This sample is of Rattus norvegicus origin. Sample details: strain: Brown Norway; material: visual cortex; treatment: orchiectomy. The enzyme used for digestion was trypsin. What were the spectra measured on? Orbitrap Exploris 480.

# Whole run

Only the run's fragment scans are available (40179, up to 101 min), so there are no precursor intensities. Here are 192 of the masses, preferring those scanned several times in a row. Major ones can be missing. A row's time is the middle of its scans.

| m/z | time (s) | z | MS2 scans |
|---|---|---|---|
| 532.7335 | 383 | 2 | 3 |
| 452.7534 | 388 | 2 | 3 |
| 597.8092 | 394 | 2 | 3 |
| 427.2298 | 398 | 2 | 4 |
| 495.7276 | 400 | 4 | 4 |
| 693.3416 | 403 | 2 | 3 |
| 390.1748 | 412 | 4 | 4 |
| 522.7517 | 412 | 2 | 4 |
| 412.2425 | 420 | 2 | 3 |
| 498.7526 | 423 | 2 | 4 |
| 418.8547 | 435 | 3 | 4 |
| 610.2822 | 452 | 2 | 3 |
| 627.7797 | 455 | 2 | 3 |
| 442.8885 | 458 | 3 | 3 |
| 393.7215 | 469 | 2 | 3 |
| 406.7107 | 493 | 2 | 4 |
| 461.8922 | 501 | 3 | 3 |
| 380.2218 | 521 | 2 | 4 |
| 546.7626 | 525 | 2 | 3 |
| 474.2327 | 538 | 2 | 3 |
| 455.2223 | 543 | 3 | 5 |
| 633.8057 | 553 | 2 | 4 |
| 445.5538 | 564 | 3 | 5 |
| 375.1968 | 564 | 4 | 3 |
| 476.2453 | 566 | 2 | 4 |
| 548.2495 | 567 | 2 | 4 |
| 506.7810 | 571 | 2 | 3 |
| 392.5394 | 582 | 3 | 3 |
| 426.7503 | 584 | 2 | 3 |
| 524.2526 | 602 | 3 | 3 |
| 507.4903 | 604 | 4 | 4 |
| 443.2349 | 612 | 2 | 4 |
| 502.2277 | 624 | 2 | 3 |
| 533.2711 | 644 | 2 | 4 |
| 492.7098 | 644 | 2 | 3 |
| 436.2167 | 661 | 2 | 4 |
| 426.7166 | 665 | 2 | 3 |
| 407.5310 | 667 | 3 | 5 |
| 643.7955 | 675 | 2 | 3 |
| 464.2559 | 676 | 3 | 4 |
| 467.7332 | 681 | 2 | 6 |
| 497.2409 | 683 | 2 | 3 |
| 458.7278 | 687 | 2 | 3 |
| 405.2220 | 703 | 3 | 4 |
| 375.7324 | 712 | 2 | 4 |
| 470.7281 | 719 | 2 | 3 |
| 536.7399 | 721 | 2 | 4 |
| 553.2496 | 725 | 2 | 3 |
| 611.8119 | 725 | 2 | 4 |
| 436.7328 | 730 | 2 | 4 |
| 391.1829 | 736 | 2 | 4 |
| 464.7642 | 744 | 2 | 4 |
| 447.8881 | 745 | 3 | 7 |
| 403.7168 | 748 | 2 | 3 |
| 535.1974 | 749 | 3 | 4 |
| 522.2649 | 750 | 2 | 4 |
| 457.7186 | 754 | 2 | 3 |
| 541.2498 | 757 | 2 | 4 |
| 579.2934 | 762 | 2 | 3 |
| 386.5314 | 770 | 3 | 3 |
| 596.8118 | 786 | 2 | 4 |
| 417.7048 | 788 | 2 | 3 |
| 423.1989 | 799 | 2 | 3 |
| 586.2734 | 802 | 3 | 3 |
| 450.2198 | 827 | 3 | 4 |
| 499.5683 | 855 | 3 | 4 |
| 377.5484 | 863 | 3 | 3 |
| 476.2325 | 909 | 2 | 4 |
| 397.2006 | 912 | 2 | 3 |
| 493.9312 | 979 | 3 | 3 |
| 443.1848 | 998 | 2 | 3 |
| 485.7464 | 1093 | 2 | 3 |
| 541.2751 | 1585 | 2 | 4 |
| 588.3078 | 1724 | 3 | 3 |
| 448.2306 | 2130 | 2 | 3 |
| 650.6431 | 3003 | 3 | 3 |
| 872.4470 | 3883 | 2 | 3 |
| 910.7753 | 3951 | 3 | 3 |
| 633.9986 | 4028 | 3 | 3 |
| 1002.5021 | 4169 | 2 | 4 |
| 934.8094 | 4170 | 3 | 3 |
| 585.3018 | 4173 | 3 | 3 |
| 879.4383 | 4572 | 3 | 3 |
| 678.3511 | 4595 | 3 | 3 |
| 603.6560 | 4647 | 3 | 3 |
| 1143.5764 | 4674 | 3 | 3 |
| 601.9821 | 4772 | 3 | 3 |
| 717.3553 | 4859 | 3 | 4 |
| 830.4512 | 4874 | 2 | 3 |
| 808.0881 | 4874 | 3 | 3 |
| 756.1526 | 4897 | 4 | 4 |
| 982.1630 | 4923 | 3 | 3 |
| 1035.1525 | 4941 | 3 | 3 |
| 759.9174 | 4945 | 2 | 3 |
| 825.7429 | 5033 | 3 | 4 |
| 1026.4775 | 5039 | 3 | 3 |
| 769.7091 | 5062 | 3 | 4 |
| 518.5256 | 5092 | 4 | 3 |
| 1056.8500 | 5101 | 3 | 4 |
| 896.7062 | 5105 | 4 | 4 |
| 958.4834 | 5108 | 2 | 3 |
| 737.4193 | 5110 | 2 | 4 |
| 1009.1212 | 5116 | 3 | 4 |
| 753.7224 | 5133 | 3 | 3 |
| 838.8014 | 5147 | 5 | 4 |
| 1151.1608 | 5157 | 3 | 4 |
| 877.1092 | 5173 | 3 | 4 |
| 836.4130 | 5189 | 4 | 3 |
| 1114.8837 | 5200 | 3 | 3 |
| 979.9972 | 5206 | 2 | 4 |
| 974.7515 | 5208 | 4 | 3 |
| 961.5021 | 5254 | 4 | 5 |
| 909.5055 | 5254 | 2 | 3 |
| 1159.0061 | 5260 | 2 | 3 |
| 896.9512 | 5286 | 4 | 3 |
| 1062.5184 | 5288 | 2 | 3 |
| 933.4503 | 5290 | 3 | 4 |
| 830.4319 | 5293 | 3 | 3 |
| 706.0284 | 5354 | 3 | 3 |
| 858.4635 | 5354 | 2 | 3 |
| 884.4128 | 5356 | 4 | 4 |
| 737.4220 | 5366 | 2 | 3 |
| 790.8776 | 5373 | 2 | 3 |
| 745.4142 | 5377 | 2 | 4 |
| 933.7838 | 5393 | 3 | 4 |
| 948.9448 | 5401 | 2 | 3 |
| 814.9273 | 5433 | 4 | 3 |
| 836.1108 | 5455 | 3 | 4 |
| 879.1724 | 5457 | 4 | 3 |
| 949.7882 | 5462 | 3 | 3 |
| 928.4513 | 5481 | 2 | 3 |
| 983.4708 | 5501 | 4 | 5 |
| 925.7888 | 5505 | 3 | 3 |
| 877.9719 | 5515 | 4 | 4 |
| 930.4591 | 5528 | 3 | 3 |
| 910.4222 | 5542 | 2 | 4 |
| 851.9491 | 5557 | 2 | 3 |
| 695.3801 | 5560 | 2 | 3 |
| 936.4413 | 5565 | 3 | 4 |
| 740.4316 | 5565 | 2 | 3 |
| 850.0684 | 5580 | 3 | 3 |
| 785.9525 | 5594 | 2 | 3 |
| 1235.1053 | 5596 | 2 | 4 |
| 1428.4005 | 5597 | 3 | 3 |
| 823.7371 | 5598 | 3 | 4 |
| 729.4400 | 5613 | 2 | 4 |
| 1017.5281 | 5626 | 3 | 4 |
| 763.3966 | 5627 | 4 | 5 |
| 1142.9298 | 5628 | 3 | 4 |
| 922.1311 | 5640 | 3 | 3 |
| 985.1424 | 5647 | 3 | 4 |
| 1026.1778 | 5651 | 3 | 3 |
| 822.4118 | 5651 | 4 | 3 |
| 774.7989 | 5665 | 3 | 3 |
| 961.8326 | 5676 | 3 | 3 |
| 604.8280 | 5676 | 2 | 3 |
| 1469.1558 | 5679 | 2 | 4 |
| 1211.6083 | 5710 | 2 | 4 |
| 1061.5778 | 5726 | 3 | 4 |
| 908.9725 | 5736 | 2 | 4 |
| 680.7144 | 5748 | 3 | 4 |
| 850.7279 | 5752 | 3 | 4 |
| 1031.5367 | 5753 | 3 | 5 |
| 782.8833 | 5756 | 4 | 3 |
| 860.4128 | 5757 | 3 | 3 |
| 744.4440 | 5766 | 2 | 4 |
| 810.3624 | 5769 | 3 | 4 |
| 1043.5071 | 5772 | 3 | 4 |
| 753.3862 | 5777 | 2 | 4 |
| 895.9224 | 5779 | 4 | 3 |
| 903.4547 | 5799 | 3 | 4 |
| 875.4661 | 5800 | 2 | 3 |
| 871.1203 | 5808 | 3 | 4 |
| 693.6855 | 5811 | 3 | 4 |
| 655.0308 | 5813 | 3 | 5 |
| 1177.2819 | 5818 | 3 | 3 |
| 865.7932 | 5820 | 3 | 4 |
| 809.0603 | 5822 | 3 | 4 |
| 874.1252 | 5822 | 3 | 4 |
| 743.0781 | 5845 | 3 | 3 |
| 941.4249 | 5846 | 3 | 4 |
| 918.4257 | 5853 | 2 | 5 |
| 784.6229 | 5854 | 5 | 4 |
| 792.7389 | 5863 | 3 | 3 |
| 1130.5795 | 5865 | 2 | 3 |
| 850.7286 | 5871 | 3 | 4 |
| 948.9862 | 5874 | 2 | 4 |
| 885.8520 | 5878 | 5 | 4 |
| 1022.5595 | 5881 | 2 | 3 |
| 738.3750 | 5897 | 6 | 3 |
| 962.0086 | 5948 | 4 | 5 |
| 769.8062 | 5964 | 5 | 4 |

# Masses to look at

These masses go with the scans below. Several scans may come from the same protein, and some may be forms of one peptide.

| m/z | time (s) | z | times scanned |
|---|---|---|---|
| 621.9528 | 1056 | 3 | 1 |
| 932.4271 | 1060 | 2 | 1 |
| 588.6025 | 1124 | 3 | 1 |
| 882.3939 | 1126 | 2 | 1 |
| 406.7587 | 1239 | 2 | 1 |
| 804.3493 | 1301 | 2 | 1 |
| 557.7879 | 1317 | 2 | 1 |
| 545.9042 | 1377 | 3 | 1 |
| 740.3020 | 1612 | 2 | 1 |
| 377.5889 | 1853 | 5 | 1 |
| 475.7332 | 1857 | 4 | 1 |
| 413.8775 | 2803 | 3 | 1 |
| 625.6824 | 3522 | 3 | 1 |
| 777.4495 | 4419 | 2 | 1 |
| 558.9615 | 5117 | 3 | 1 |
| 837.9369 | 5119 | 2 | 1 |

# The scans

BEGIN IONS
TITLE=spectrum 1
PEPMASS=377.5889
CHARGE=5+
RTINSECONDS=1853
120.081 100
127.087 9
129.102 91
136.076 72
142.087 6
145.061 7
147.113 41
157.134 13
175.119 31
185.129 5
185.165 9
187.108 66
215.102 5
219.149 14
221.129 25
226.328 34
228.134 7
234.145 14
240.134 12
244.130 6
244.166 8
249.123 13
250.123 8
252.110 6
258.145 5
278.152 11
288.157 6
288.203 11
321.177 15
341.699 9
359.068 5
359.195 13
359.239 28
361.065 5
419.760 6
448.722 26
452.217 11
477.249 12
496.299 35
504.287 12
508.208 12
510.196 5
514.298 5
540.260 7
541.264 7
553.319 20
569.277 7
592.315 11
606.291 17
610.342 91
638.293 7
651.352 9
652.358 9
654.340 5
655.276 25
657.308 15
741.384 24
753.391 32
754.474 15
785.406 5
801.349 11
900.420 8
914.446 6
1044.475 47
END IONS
Ranked matches:
- SGVYKHEAGDVMGGHAIR (99%)
Peak assignments: imm(Y) 136.076, b2 145.061, y1 175.119, b3 244.130, internal-GGH 252.110, y2 288.203, y3 359.239, y4 496.299, y5 553.319, y6 610.342, b6-H2O 654.340, y7 741.384, b10 1044.475

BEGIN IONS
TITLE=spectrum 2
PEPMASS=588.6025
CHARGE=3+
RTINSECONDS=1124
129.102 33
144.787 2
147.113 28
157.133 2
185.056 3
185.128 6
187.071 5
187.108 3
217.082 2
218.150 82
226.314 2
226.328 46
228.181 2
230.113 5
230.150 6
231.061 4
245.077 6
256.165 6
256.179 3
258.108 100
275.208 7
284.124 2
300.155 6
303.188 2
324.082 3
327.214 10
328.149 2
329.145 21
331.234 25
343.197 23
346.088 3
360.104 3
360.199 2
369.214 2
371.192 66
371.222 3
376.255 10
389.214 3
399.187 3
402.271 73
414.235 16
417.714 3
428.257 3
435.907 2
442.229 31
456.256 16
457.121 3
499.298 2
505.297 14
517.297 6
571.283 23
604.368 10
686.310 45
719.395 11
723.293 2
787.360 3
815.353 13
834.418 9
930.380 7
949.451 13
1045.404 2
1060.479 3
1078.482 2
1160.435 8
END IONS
Ranked matches:
- RVAEDDEDDDVETKK (99%)
Peak assignments: y1-H2O 129.102, y1 147.113, a2 228.181, b2 256.179, y2 275.208, internal-VAE 300.155, b3 327.214, internal-DDD 346.088, internal-EDD 360.104, y6^2+ 360.199, y3 376.255, y7^2+ 417.714, b4 456.256, y4 505.297, b5 571.283, y5 604.368, b6 686.310, y6 719.395, a7 787.360, b7 815.353, y7 834.418, b8 930.380, y8 949.451, b9 1045.404, y9-H2O 1060.479, y9 1078.482, b10 1160.435

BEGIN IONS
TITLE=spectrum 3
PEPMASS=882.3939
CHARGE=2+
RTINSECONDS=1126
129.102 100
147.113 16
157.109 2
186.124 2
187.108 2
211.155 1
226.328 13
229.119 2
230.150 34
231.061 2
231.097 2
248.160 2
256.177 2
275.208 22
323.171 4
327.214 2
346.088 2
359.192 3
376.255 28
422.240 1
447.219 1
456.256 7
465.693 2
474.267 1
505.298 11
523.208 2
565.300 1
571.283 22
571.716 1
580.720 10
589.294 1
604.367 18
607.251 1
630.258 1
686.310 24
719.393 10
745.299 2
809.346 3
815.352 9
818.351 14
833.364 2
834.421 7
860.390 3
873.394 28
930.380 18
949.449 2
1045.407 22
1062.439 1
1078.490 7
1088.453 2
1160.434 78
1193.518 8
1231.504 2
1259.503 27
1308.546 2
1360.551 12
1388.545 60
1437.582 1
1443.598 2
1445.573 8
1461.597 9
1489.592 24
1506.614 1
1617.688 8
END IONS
The same neutral mass as scan 2, in a different charge state and at about the same time. Shared peaks include scan 2's y2, y3, y4, y5, y6, y7, y8 and y9.
Ranked matches:
- RVAEDDEDDDVETKK (90%)
Peak assignments: y1-H2O 129.102, y1 147.113, internal-VE 229.119, internal-TK 230.150, internal-DD 231.061, internal-ET 231.097, b2 256.177, y2 275.208, b3 327.214, internal-DDD 346.088, internal-ETK 359.192, y3 376.255, b4 456.256, b8^2+ 465.693, y4 505.298, b9^2+ 523.208, b5 571.283, b10-H2O^2+ 571.716, b10^2+ 580.720, y5 604.367, b11^2+ 630.258, b6 686.310, y6 719.393, b13^2+ 745.299, b14^2+ 809.346, b7 815.352, y7 834.421, p-H2O^2+ 873.394, b8 930.380, y8 949.449, b9 1045.407, y9 1078.490, b10 1160.434, y10 1193.518, a11 1231.504, b11 1259.503, y11 1308.546, a12 1360.551, b12 1388.545, y12 1437.582, a13 1461.597, b13 1489.592, b14 1617.688

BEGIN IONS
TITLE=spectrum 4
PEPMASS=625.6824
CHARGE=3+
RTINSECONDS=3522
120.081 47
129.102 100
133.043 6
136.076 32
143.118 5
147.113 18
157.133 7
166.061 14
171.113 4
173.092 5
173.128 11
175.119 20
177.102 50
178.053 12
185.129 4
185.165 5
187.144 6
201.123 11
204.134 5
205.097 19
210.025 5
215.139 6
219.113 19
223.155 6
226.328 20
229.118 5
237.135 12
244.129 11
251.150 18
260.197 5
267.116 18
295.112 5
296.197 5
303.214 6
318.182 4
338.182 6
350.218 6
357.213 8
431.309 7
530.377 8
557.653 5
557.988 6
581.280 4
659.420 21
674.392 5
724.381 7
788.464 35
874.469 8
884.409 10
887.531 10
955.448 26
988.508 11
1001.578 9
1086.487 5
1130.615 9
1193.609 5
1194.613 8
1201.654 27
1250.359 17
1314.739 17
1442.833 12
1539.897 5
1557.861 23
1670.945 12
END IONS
Ranked matches:
- ALDYALQVNVIEDKRK (90%)
Peak assignments: y1-H2O 129.102, imm(Y) 136.076, y1 147.113, a2 157.133, b2 185.129, y2 303.214, y3 431.309, y6 788.464, b8 874.469, y7 887.531, b9 988.508, y8 1001.578

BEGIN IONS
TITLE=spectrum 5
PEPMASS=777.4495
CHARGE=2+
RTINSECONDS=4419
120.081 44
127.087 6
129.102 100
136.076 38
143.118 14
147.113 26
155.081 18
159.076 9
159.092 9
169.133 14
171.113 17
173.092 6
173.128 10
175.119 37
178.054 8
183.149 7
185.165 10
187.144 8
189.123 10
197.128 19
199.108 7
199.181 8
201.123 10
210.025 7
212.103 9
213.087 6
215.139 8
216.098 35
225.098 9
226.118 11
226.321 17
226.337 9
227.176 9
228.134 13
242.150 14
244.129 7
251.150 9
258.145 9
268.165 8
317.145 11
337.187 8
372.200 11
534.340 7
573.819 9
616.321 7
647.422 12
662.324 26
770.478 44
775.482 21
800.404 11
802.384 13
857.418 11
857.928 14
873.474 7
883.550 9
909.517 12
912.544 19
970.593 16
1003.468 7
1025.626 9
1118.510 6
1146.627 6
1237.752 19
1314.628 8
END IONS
Ranked matches:
- SQTPGISLPGVLVGTK (90%)
Peak assignments: y1-H2O 129.102, y1 147.113, b2 216.098, b3 317.145, y8 770.478, y10 970.593, y13 1237.752

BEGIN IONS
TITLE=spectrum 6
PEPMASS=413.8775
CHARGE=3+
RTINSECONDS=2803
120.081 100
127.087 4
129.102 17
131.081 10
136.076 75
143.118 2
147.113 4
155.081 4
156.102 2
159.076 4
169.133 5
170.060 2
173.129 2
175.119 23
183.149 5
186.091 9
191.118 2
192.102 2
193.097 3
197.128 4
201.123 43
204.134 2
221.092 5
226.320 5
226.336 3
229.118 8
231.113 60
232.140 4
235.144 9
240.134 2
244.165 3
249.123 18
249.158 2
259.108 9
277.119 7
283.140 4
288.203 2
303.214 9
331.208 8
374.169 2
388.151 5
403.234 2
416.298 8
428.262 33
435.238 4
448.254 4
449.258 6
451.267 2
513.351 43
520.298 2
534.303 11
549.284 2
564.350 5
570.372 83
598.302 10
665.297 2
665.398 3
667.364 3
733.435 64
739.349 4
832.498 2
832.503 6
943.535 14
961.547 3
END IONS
Ranked matches:
- MEKEFFPVGR (99%)
Peak assignments: imm(F) 120.081, y1 175.119, b3-H2O^2+ 186.091, y2 232.140, y3 331.208, y4 428.262, b5 665.297

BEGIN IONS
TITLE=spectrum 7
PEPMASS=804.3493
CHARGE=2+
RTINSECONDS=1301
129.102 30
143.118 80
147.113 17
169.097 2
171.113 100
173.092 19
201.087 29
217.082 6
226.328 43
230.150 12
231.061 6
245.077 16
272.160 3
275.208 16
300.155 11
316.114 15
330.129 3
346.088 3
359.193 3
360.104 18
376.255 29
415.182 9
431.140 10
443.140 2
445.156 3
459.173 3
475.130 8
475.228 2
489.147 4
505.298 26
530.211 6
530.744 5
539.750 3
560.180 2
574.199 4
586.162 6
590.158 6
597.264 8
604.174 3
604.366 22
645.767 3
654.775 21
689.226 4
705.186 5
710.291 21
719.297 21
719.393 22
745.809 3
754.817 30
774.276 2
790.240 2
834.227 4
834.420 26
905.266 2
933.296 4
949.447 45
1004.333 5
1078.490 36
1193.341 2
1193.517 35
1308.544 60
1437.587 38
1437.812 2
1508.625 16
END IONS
Compared with scan 3, this peptide measures about 156.09 Da lighter. The peaks in common include that scan's y5, y6, y7, y8, y9, y10, y11 and y12. Moved by the same mass: that scan's b6 to 530.211 (b5 here), b8 to 774.276 (b7 here), b10 to 1004.333 (b9 here).
Ranked matches:
- VAEDDEDDDVETKK (99%)
Peak assignments: y1-H2O 129.102, a2 143.118, y1 147.113, b2 171.113, internal-AE-CO 173.092, internal-AE 201.087, internal-ED-CO 217.082, internal-TK 230.150, internal-DD 231.061, internal-ED 245.077, a3 272.160, y2 275.208, b3 300.155, internal-AED 316.114, internal-DDV 330.129, internal-DDD 346.088, internal-ETK 359.193, internal-EDD 360.104, y3 376.255, b4 415.182, internal-AEDD 431.140, internal-DDDV 445.156, internal-DDVE 459.173, internal-DDED 475.130, y8^2+ 475.228, internal-EDDE 489.147, y4 505.298, b5 530.211, y9-H2O^2+ 530.744, y9^2+ 539.750, y10^2+ 597.264, y5 604.366, y11-H2O^2+ 645.767, y11^2+ 654.775, y12-H2O^2+ 710.291, y12^2+ 719.297, y6 719.393, y13-H2O^2+ 745.809, y13^2+ 754.817, b7 774.276, y7 834.420, y8 949.447, b9 1004.333, y9 1078.490, y10 1193.517, y11 1308.544, y12 1437.587, y13 1508.625

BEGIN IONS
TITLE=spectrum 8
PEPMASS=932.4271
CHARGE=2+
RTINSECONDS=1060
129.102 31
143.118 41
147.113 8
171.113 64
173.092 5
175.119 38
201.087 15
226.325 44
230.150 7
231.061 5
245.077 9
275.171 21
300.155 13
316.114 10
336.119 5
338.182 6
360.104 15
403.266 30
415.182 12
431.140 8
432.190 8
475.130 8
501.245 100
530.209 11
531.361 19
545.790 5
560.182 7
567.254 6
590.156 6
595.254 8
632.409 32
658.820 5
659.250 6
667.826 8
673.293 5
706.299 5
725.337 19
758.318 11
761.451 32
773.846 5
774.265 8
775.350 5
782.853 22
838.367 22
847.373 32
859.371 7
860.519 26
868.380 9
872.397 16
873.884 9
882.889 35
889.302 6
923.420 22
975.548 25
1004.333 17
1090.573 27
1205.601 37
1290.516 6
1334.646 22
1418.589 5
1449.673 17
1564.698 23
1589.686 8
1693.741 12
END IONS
Against scan 7, this peptide measures about 256.16 Da heavier. The peaks in common include that scan's b2, b3, b4, b5, b9 and y1. Shifted by that mass: scan 7's y2 to 531.361 (y4 here), y3 to 632.409 (y5 here), y4 to 761.451 (y6 here), y5 to 860.519 (y7 here), y6 to 975.548 (y8 here).
Ranked matches:
- VAEDDEDDDVETKKQK (99%)
Peak assignments: y1-H2O 129.102, a2 143.118, y1 147.113, b2 171.113, internal-AE-CO 173.092, internal-AE 201.087, internal-TK 230.150, internal-DD 231.061, internal-ED 245.077, y2 275.171, b3 300.155, internal-AED 316.114, internal-EDD 360.104, y3 403.266, b4 415.182, internal-AEDD 431.140, internal-DDED 475.130, b5 530.209, y4 531.361, y9^2+ 545.790, y5 632.409, y11-H2O^2+ 658.820, b6 659.250, y11^2+ 667.826, y12^2+ 725.337, y6 761.451, y13-H2O^2+ 773.846, y13^2+ 782.853, y14-H2O^2+ 838.367, y14^2+ 847.373, b15^2+ 859.371, y7 860.519, y15-H2O^2+ 873.884, y15^2+ 882.889, b8 889.302, p-H2O^2+ 923.420, y8 975.548, b9 1004.333, y9 1090.573, y10 1205.601, y11 1334.646, y12 1449.673, y13 1564.698, b14 1589.686, y14 1693.741

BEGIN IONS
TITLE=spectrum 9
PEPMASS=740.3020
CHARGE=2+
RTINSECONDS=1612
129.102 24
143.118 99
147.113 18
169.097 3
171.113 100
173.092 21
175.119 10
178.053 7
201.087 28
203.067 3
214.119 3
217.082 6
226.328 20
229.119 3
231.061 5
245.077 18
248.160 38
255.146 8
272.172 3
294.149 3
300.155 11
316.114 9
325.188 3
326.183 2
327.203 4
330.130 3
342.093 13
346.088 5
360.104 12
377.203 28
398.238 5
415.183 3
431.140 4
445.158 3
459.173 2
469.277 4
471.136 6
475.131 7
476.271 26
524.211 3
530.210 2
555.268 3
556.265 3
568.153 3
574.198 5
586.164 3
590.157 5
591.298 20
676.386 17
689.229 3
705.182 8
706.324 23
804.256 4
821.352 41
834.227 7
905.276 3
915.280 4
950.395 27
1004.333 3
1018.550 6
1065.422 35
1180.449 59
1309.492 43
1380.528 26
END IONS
Compared with scan 7, the neutral mass is about 128.09 Da lighter. Shared peaks include scan 7's b2, b3, b4, b5, b9 and y1. Moved by the same mass: scan 7's y3 to 248.160 (y2 here), y4 to 377.203 (y3 here), y5 to 476.271 (y4 here), y6 to 591.298 (y5 here), y7 to 706.324 (y6 here).
Ranked matches:
- VAEDDEDDDVETK (99%)
Peak assignments: y1-H2O 129.102, a2 143.118, y1 147.113, b2 171.113, internal-AE-CO 173.092, internal-AE 201.087, internal-DD-CO 203.067, internal-ED-CO 217.082, internal-VE 229.119, internal-DD 231.061, internal-ED 245.077, y2 248.160, b3 300.155, internal-AED 316.114, internal-DDV 330.130, internal-EDD-H2O 342.093, internal-DDD 346.088, internal-EDD 360.104, y3 377.203, b4 415.183, internal-AEDD 431.140, internal-DDDV 445.158, internal-DDVE 459.173, internal-DDED 475.131, y4 476.271, y9-H2O^2+ 524.211, b5 530.210, y5 591.298, y6 706.324, y7 821.352, y8 950.395, b9 1004.333, y9 1065.422, y10 1180.449, y11 1309.492, y12 1380.528

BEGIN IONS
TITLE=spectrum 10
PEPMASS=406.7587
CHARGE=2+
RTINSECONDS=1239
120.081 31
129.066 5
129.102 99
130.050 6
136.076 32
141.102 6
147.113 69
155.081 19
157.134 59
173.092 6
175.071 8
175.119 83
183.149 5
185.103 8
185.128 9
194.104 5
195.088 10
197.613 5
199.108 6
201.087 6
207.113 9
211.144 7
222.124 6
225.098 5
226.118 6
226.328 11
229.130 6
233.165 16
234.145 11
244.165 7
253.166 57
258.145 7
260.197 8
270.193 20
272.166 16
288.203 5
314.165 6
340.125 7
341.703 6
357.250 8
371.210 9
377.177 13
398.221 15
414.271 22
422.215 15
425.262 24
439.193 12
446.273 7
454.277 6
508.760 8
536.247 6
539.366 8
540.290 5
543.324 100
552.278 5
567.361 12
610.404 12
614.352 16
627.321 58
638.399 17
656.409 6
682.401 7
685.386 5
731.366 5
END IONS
Ranked matches:
- LRPSLAR (95%)
Peak assignments: y1 175.119, y2-NH3 229.130, b2-NH3 253.166, b2 270.193, y5^2+ 272.166, y6-NH3^2+ 341.703, y4 446.273, b4 454.277, a5 539.366, y5 543.324, b5 567.361, a6 610.404, b6 638.399, y6-NH3 682.401
Likely co-fragmented peptide: QAAEGPLK (2+), giving y1 147.113, y2 260.197, y3 357.250, y4 414.271, y6 614.352, y7 685.386

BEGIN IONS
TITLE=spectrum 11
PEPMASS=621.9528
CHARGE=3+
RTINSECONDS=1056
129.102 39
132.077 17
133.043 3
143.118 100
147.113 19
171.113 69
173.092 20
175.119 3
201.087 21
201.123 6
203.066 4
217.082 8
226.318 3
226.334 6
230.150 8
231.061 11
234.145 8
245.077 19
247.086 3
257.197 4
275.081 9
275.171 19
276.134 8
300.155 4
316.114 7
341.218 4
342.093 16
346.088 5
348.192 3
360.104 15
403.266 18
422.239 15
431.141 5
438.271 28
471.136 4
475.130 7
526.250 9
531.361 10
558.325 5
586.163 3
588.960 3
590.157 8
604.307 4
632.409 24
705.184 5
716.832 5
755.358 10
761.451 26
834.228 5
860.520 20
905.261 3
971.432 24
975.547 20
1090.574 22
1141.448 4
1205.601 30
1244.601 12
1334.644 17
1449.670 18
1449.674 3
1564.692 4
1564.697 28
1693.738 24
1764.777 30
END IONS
The same neutral mass as scan 8, at another charge and at about the same time. The peaks in common include that scan's y7, y8, y9, y10, y11, y12, y13 and y14.
Ranked matches:
- VAEDDEDDDVETKKQK (99%)
Peak assignments: y1-H2O 129.102, a2 143.118, y1 147.113, b2 171.113, internal-AE-CO 173.092, internal-AE 201.087, internal-DD-CO 203.066, internal-ED-CO 217.082, internal-TK 230.150, internal-DD 231.061, internal-ED 245.077, internal-KK 257.197, y2 275.171, b3 300.155, internal-AED 316.114, internal-EDD-H2O 342.093, internal-DDD 346.088, internal-EDD 360.104, y3 403.266, internal-AEDD 431.141, internal-DDED 475.130, y4 531.361, y5 632.409, y12-NH3^2+ 716.832, y6 761.451, y7 860.520, y8 975.547, y9 1090.574, y10 1205.601, y11 1334.644, y12 1449.670, y13 1564.697, y14 1693.738, y15 1764.777

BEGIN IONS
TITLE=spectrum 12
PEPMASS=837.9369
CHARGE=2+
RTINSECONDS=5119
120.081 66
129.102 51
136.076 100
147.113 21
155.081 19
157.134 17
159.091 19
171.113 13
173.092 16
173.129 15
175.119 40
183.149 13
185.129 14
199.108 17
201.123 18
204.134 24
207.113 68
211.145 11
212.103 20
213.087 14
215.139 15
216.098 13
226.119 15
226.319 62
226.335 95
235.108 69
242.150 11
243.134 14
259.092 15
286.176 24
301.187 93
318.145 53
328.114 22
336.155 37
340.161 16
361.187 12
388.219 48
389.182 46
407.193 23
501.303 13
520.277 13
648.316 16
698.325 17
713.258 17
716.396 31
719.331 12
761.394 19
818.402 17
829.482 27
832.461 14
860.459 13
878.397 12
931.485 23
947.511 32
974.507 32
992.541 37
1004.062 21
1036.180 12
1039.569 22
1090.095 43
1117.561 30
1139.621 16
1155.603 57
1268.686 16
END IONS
Ranked matches:
- AYTALYYLSQLSPGK (99%)
Peak assignments: y1-H2O 129.102, imm(Y) 136.076, y1 147.113, internal-PG 155.081, internal-AL-CO 157.134, internal-TA 173.092, internal-LS-CO 173.129, internal-AL 185.129, internal-LS 201.123, y2 204.134, a2 207.113, internal-SQ 216.098, b2 235.108, internal-QL 242.150, internal-TAL 286.176, y3 301.187, b3-H2O 318.145, b3 336.155, y4 388.219, b4-H2O 389.182, b4 407.193, y5 501.303, b5 520.277, y7 716.396, y8 829.482, y9 992.541, y10 1155.603, y11 1268.686

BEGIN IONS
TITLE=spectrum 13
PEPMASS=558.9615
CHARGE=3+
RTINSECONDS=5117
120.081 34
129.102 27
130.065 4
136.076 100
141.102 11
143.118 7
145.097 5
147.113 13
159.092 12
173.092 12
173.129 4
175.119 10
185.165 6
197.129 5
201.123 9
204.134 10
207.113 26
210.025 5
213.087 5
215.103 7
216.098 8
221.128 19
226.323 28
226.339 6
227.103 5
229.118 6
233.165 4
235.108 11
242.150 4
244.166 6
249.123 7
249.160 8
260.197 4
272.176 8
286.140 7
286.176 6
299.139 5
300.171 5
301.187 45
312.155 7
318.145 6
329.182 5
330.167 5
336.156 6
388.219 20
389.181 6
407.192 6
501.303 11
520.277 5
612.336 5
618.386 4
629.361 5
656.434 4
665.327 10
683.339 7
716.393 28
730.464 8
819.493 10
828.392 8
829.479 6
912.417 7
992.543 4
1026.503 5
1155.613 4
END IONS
Same neutral mass as scan 12, at another charge and at about the same time. Recurring here: scan 12's y2, y3, y4, y5, y7, y8, y9 and y10.
Ranked matches:
- AYTALYYLSQLSPGK (99%)
Peak assignments: y1-H2O 129.102, imm(Y) 136.076, internal-TA-CO 145.097, y1 147.113, internal-TA 173.092, internal-LS-CO 173.129, internal-LS 201.123, y2 204.134, a2 207.113, internal-SQ 216.098, b2 235.108, y5-H2O^2+ 242.150, internal-TAL 286.176, y3 301.187, b3-H2O 318.145, internal-LSQ 329.182, b3 336.156, y4 388.219, b4-H2O 389.181, b4 407.192, y5 501.303, b5 520.277, y6-NH3 612.336, y6 629.361, b6-H2O 665.327, b6 683.339, y7 716.393, b7-H2O 828.392, y8 829.479, y9 992.543, y10 1155.613

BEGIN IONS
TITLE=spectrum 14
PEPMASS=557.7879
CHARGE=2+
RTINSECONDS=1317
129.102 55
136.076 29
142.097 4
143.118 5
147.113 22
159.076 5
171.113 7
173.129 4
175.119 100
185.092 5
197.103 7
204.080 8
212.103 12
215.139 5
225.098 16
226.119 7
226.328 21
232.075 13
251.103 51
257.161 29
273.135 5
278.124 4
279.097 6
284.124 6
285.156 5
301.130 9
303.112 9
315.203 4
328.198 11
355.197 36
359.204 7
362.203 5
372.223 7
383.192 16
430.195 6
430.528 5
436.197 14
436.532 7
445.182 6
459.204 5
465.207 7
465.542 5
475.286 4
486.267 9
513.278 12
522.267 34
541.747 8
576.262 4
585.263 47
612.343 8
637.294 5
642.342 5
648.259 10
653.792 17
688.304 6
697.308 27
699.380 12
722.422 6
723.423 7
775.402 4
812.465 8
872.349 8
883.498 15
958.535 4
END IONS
Ranked matches:
- AC[+57.0215]ALSHINTK (99%)
Peak assignments: y1-H2O 129.102, y1 147.113, a2 204.080, b2 232.075, b3 303.112, y3 362.203, y4 475.286, y9^2+ 522.267, y5 612.343, y6 699.380, y7 812.465, y8 883.498

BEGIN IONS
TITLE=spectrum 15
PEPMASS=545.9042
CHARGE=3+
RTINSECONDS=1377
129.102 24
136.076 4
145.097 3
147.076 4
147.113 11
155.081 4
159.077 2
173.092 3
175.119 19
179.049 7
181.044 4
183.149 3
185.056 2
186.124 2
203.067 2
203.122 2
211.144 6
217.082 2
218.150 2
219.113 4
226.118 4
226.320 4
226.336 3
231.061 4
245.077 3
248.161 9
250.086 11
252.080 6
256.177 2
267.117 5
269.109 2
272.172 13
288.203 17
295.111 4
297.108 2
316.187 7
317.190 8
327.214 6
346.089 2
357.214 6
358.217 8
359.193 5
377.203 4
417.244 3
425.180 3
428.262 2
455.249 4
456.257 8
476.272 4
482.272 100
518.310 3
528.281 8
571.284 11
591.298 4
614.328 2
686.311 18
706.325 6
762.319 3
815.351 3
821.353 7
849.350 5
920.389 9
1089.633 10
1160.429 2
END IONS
Against scan 3, this peptide measures about 128.08 Da lighter. The peaks in common include scan 3's b2, b3, b4, b5, b6, b7, b10 and y1. Moved by the same mass: scan 3's y5 to 476.272 (y4 here), y6 to 591.298 (y5 here), y7 to 706.325 (y6 here), y8 to 821.353 (y7 here).
Ranked matches:
- RVAEDDEDDDVETK (99%)
Peak assignments: y1-H2O 129.102, y1 147.113, y2 248.161, b2 256.177, b3 327.214, internal-DDD 346.089, y3-H2O 359.193, y3 377.203, a4 428.262, b4 456.257, y4 476.272, b5 571.284, y5 591.298, b6 686.311, y6 706.325, b7 815.351, y7 821.353, b10 1160.429

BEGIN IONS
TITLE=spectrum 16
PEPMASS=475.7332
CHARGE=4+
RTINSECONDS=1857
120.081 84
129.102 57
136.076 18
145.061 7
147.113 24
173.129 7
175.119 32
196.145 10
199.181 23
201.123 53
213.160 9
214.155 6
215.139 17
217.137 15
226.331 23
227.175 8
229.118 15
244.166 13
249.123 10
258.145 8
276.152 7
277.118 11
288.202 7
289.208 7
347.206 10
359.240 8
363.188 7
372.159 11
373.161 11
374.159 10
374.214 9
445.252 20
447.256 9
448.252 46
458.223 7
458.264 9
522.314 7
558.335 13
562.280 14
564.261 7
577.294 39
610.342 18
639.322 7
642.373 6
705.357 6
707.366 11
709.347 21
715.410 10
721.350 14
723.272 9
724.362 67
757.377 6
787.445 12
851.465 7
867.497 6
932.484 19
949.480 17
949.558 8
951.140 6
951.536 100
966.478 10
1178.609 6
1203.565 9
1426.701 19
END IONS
Compared with scan 1, this peptide measures about 16.00 Da heavier. Recurring here: scan 1's b2, y1, y2, y3 and y6. Moved by the same mass: that scan's y7 to 757.377.
Ranked matches:
- SGVYKHEAGDVM[+15.9949]GGHAIR (90%)
Peak assignments: imm(Y) 136.076, b2 145.061, y1 175.119, y2 288.202, y3 359.240, y6 610.342, y7 757.377

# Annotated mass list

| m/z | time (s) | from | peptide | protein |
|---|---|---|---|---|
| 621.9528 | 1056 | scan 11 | VAEDDEDDDVETKKQK | Ptma |
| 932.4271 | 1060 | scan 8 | VAEDDEDDDVETKKQK | Ptma |
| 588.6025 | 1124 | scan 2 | RVAEDDEDDDVETKK | Ptma |
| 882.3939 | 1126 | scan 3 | RVAEDDEDDDVETKK | Ptma |
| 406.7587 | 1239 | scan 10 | LRPSLAR | Cryzl1 |
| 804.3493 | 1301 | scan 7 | VAEDDEDDDVETKK | Ptma |
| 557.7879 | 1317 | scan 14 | AC[+57.0215]ALSHINTK | Cryzl1 |
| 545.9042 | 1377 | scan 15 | RVAEDDEDDDVETK | Ptma |
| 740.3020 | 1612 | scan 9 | VAEDDEDDDVETK | Ptma |
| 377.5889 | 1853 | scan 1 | SGVYKHEAGDVMGGHAIR | Ctsb |
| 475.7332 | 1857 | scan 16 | SGVYKHEAGDVM[+15.9949]GGHAIR | Ctsb |
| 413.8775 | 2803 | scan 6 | MEKEFFPVGR | Cryzl1 |
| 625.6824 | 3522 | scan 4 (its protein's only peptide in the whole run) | ALDYALQVNVIEDKRK | Acap1 (rests on one peptide) |
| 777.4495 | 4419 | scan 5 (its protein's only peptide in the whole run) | SQTPGISLPGVLVGTK | Ift27 (rests on one peptide) |
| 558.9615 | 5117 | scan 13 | AYTALYYLSQLSPGK | Cryzl1 |
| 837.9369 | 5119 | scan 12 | AYTALYYLSQLSPGK | Cryzl1 |

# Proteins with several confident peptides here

- Scans 2, 3, 7, 8, 9, 11 and 15: 5 peptides of Prothymosin alpha (Ptma, P06302). These scans cover residues 90-106 of its 112 residues.
- Scans 6, 10, 12, 13 and 14: 4 peptides of Crystallin zeta like 1 (Cryzl1, Q5XI39). These scans cover residues 39-48, 55-64, 132-146 and 188-194 of its 348 residues.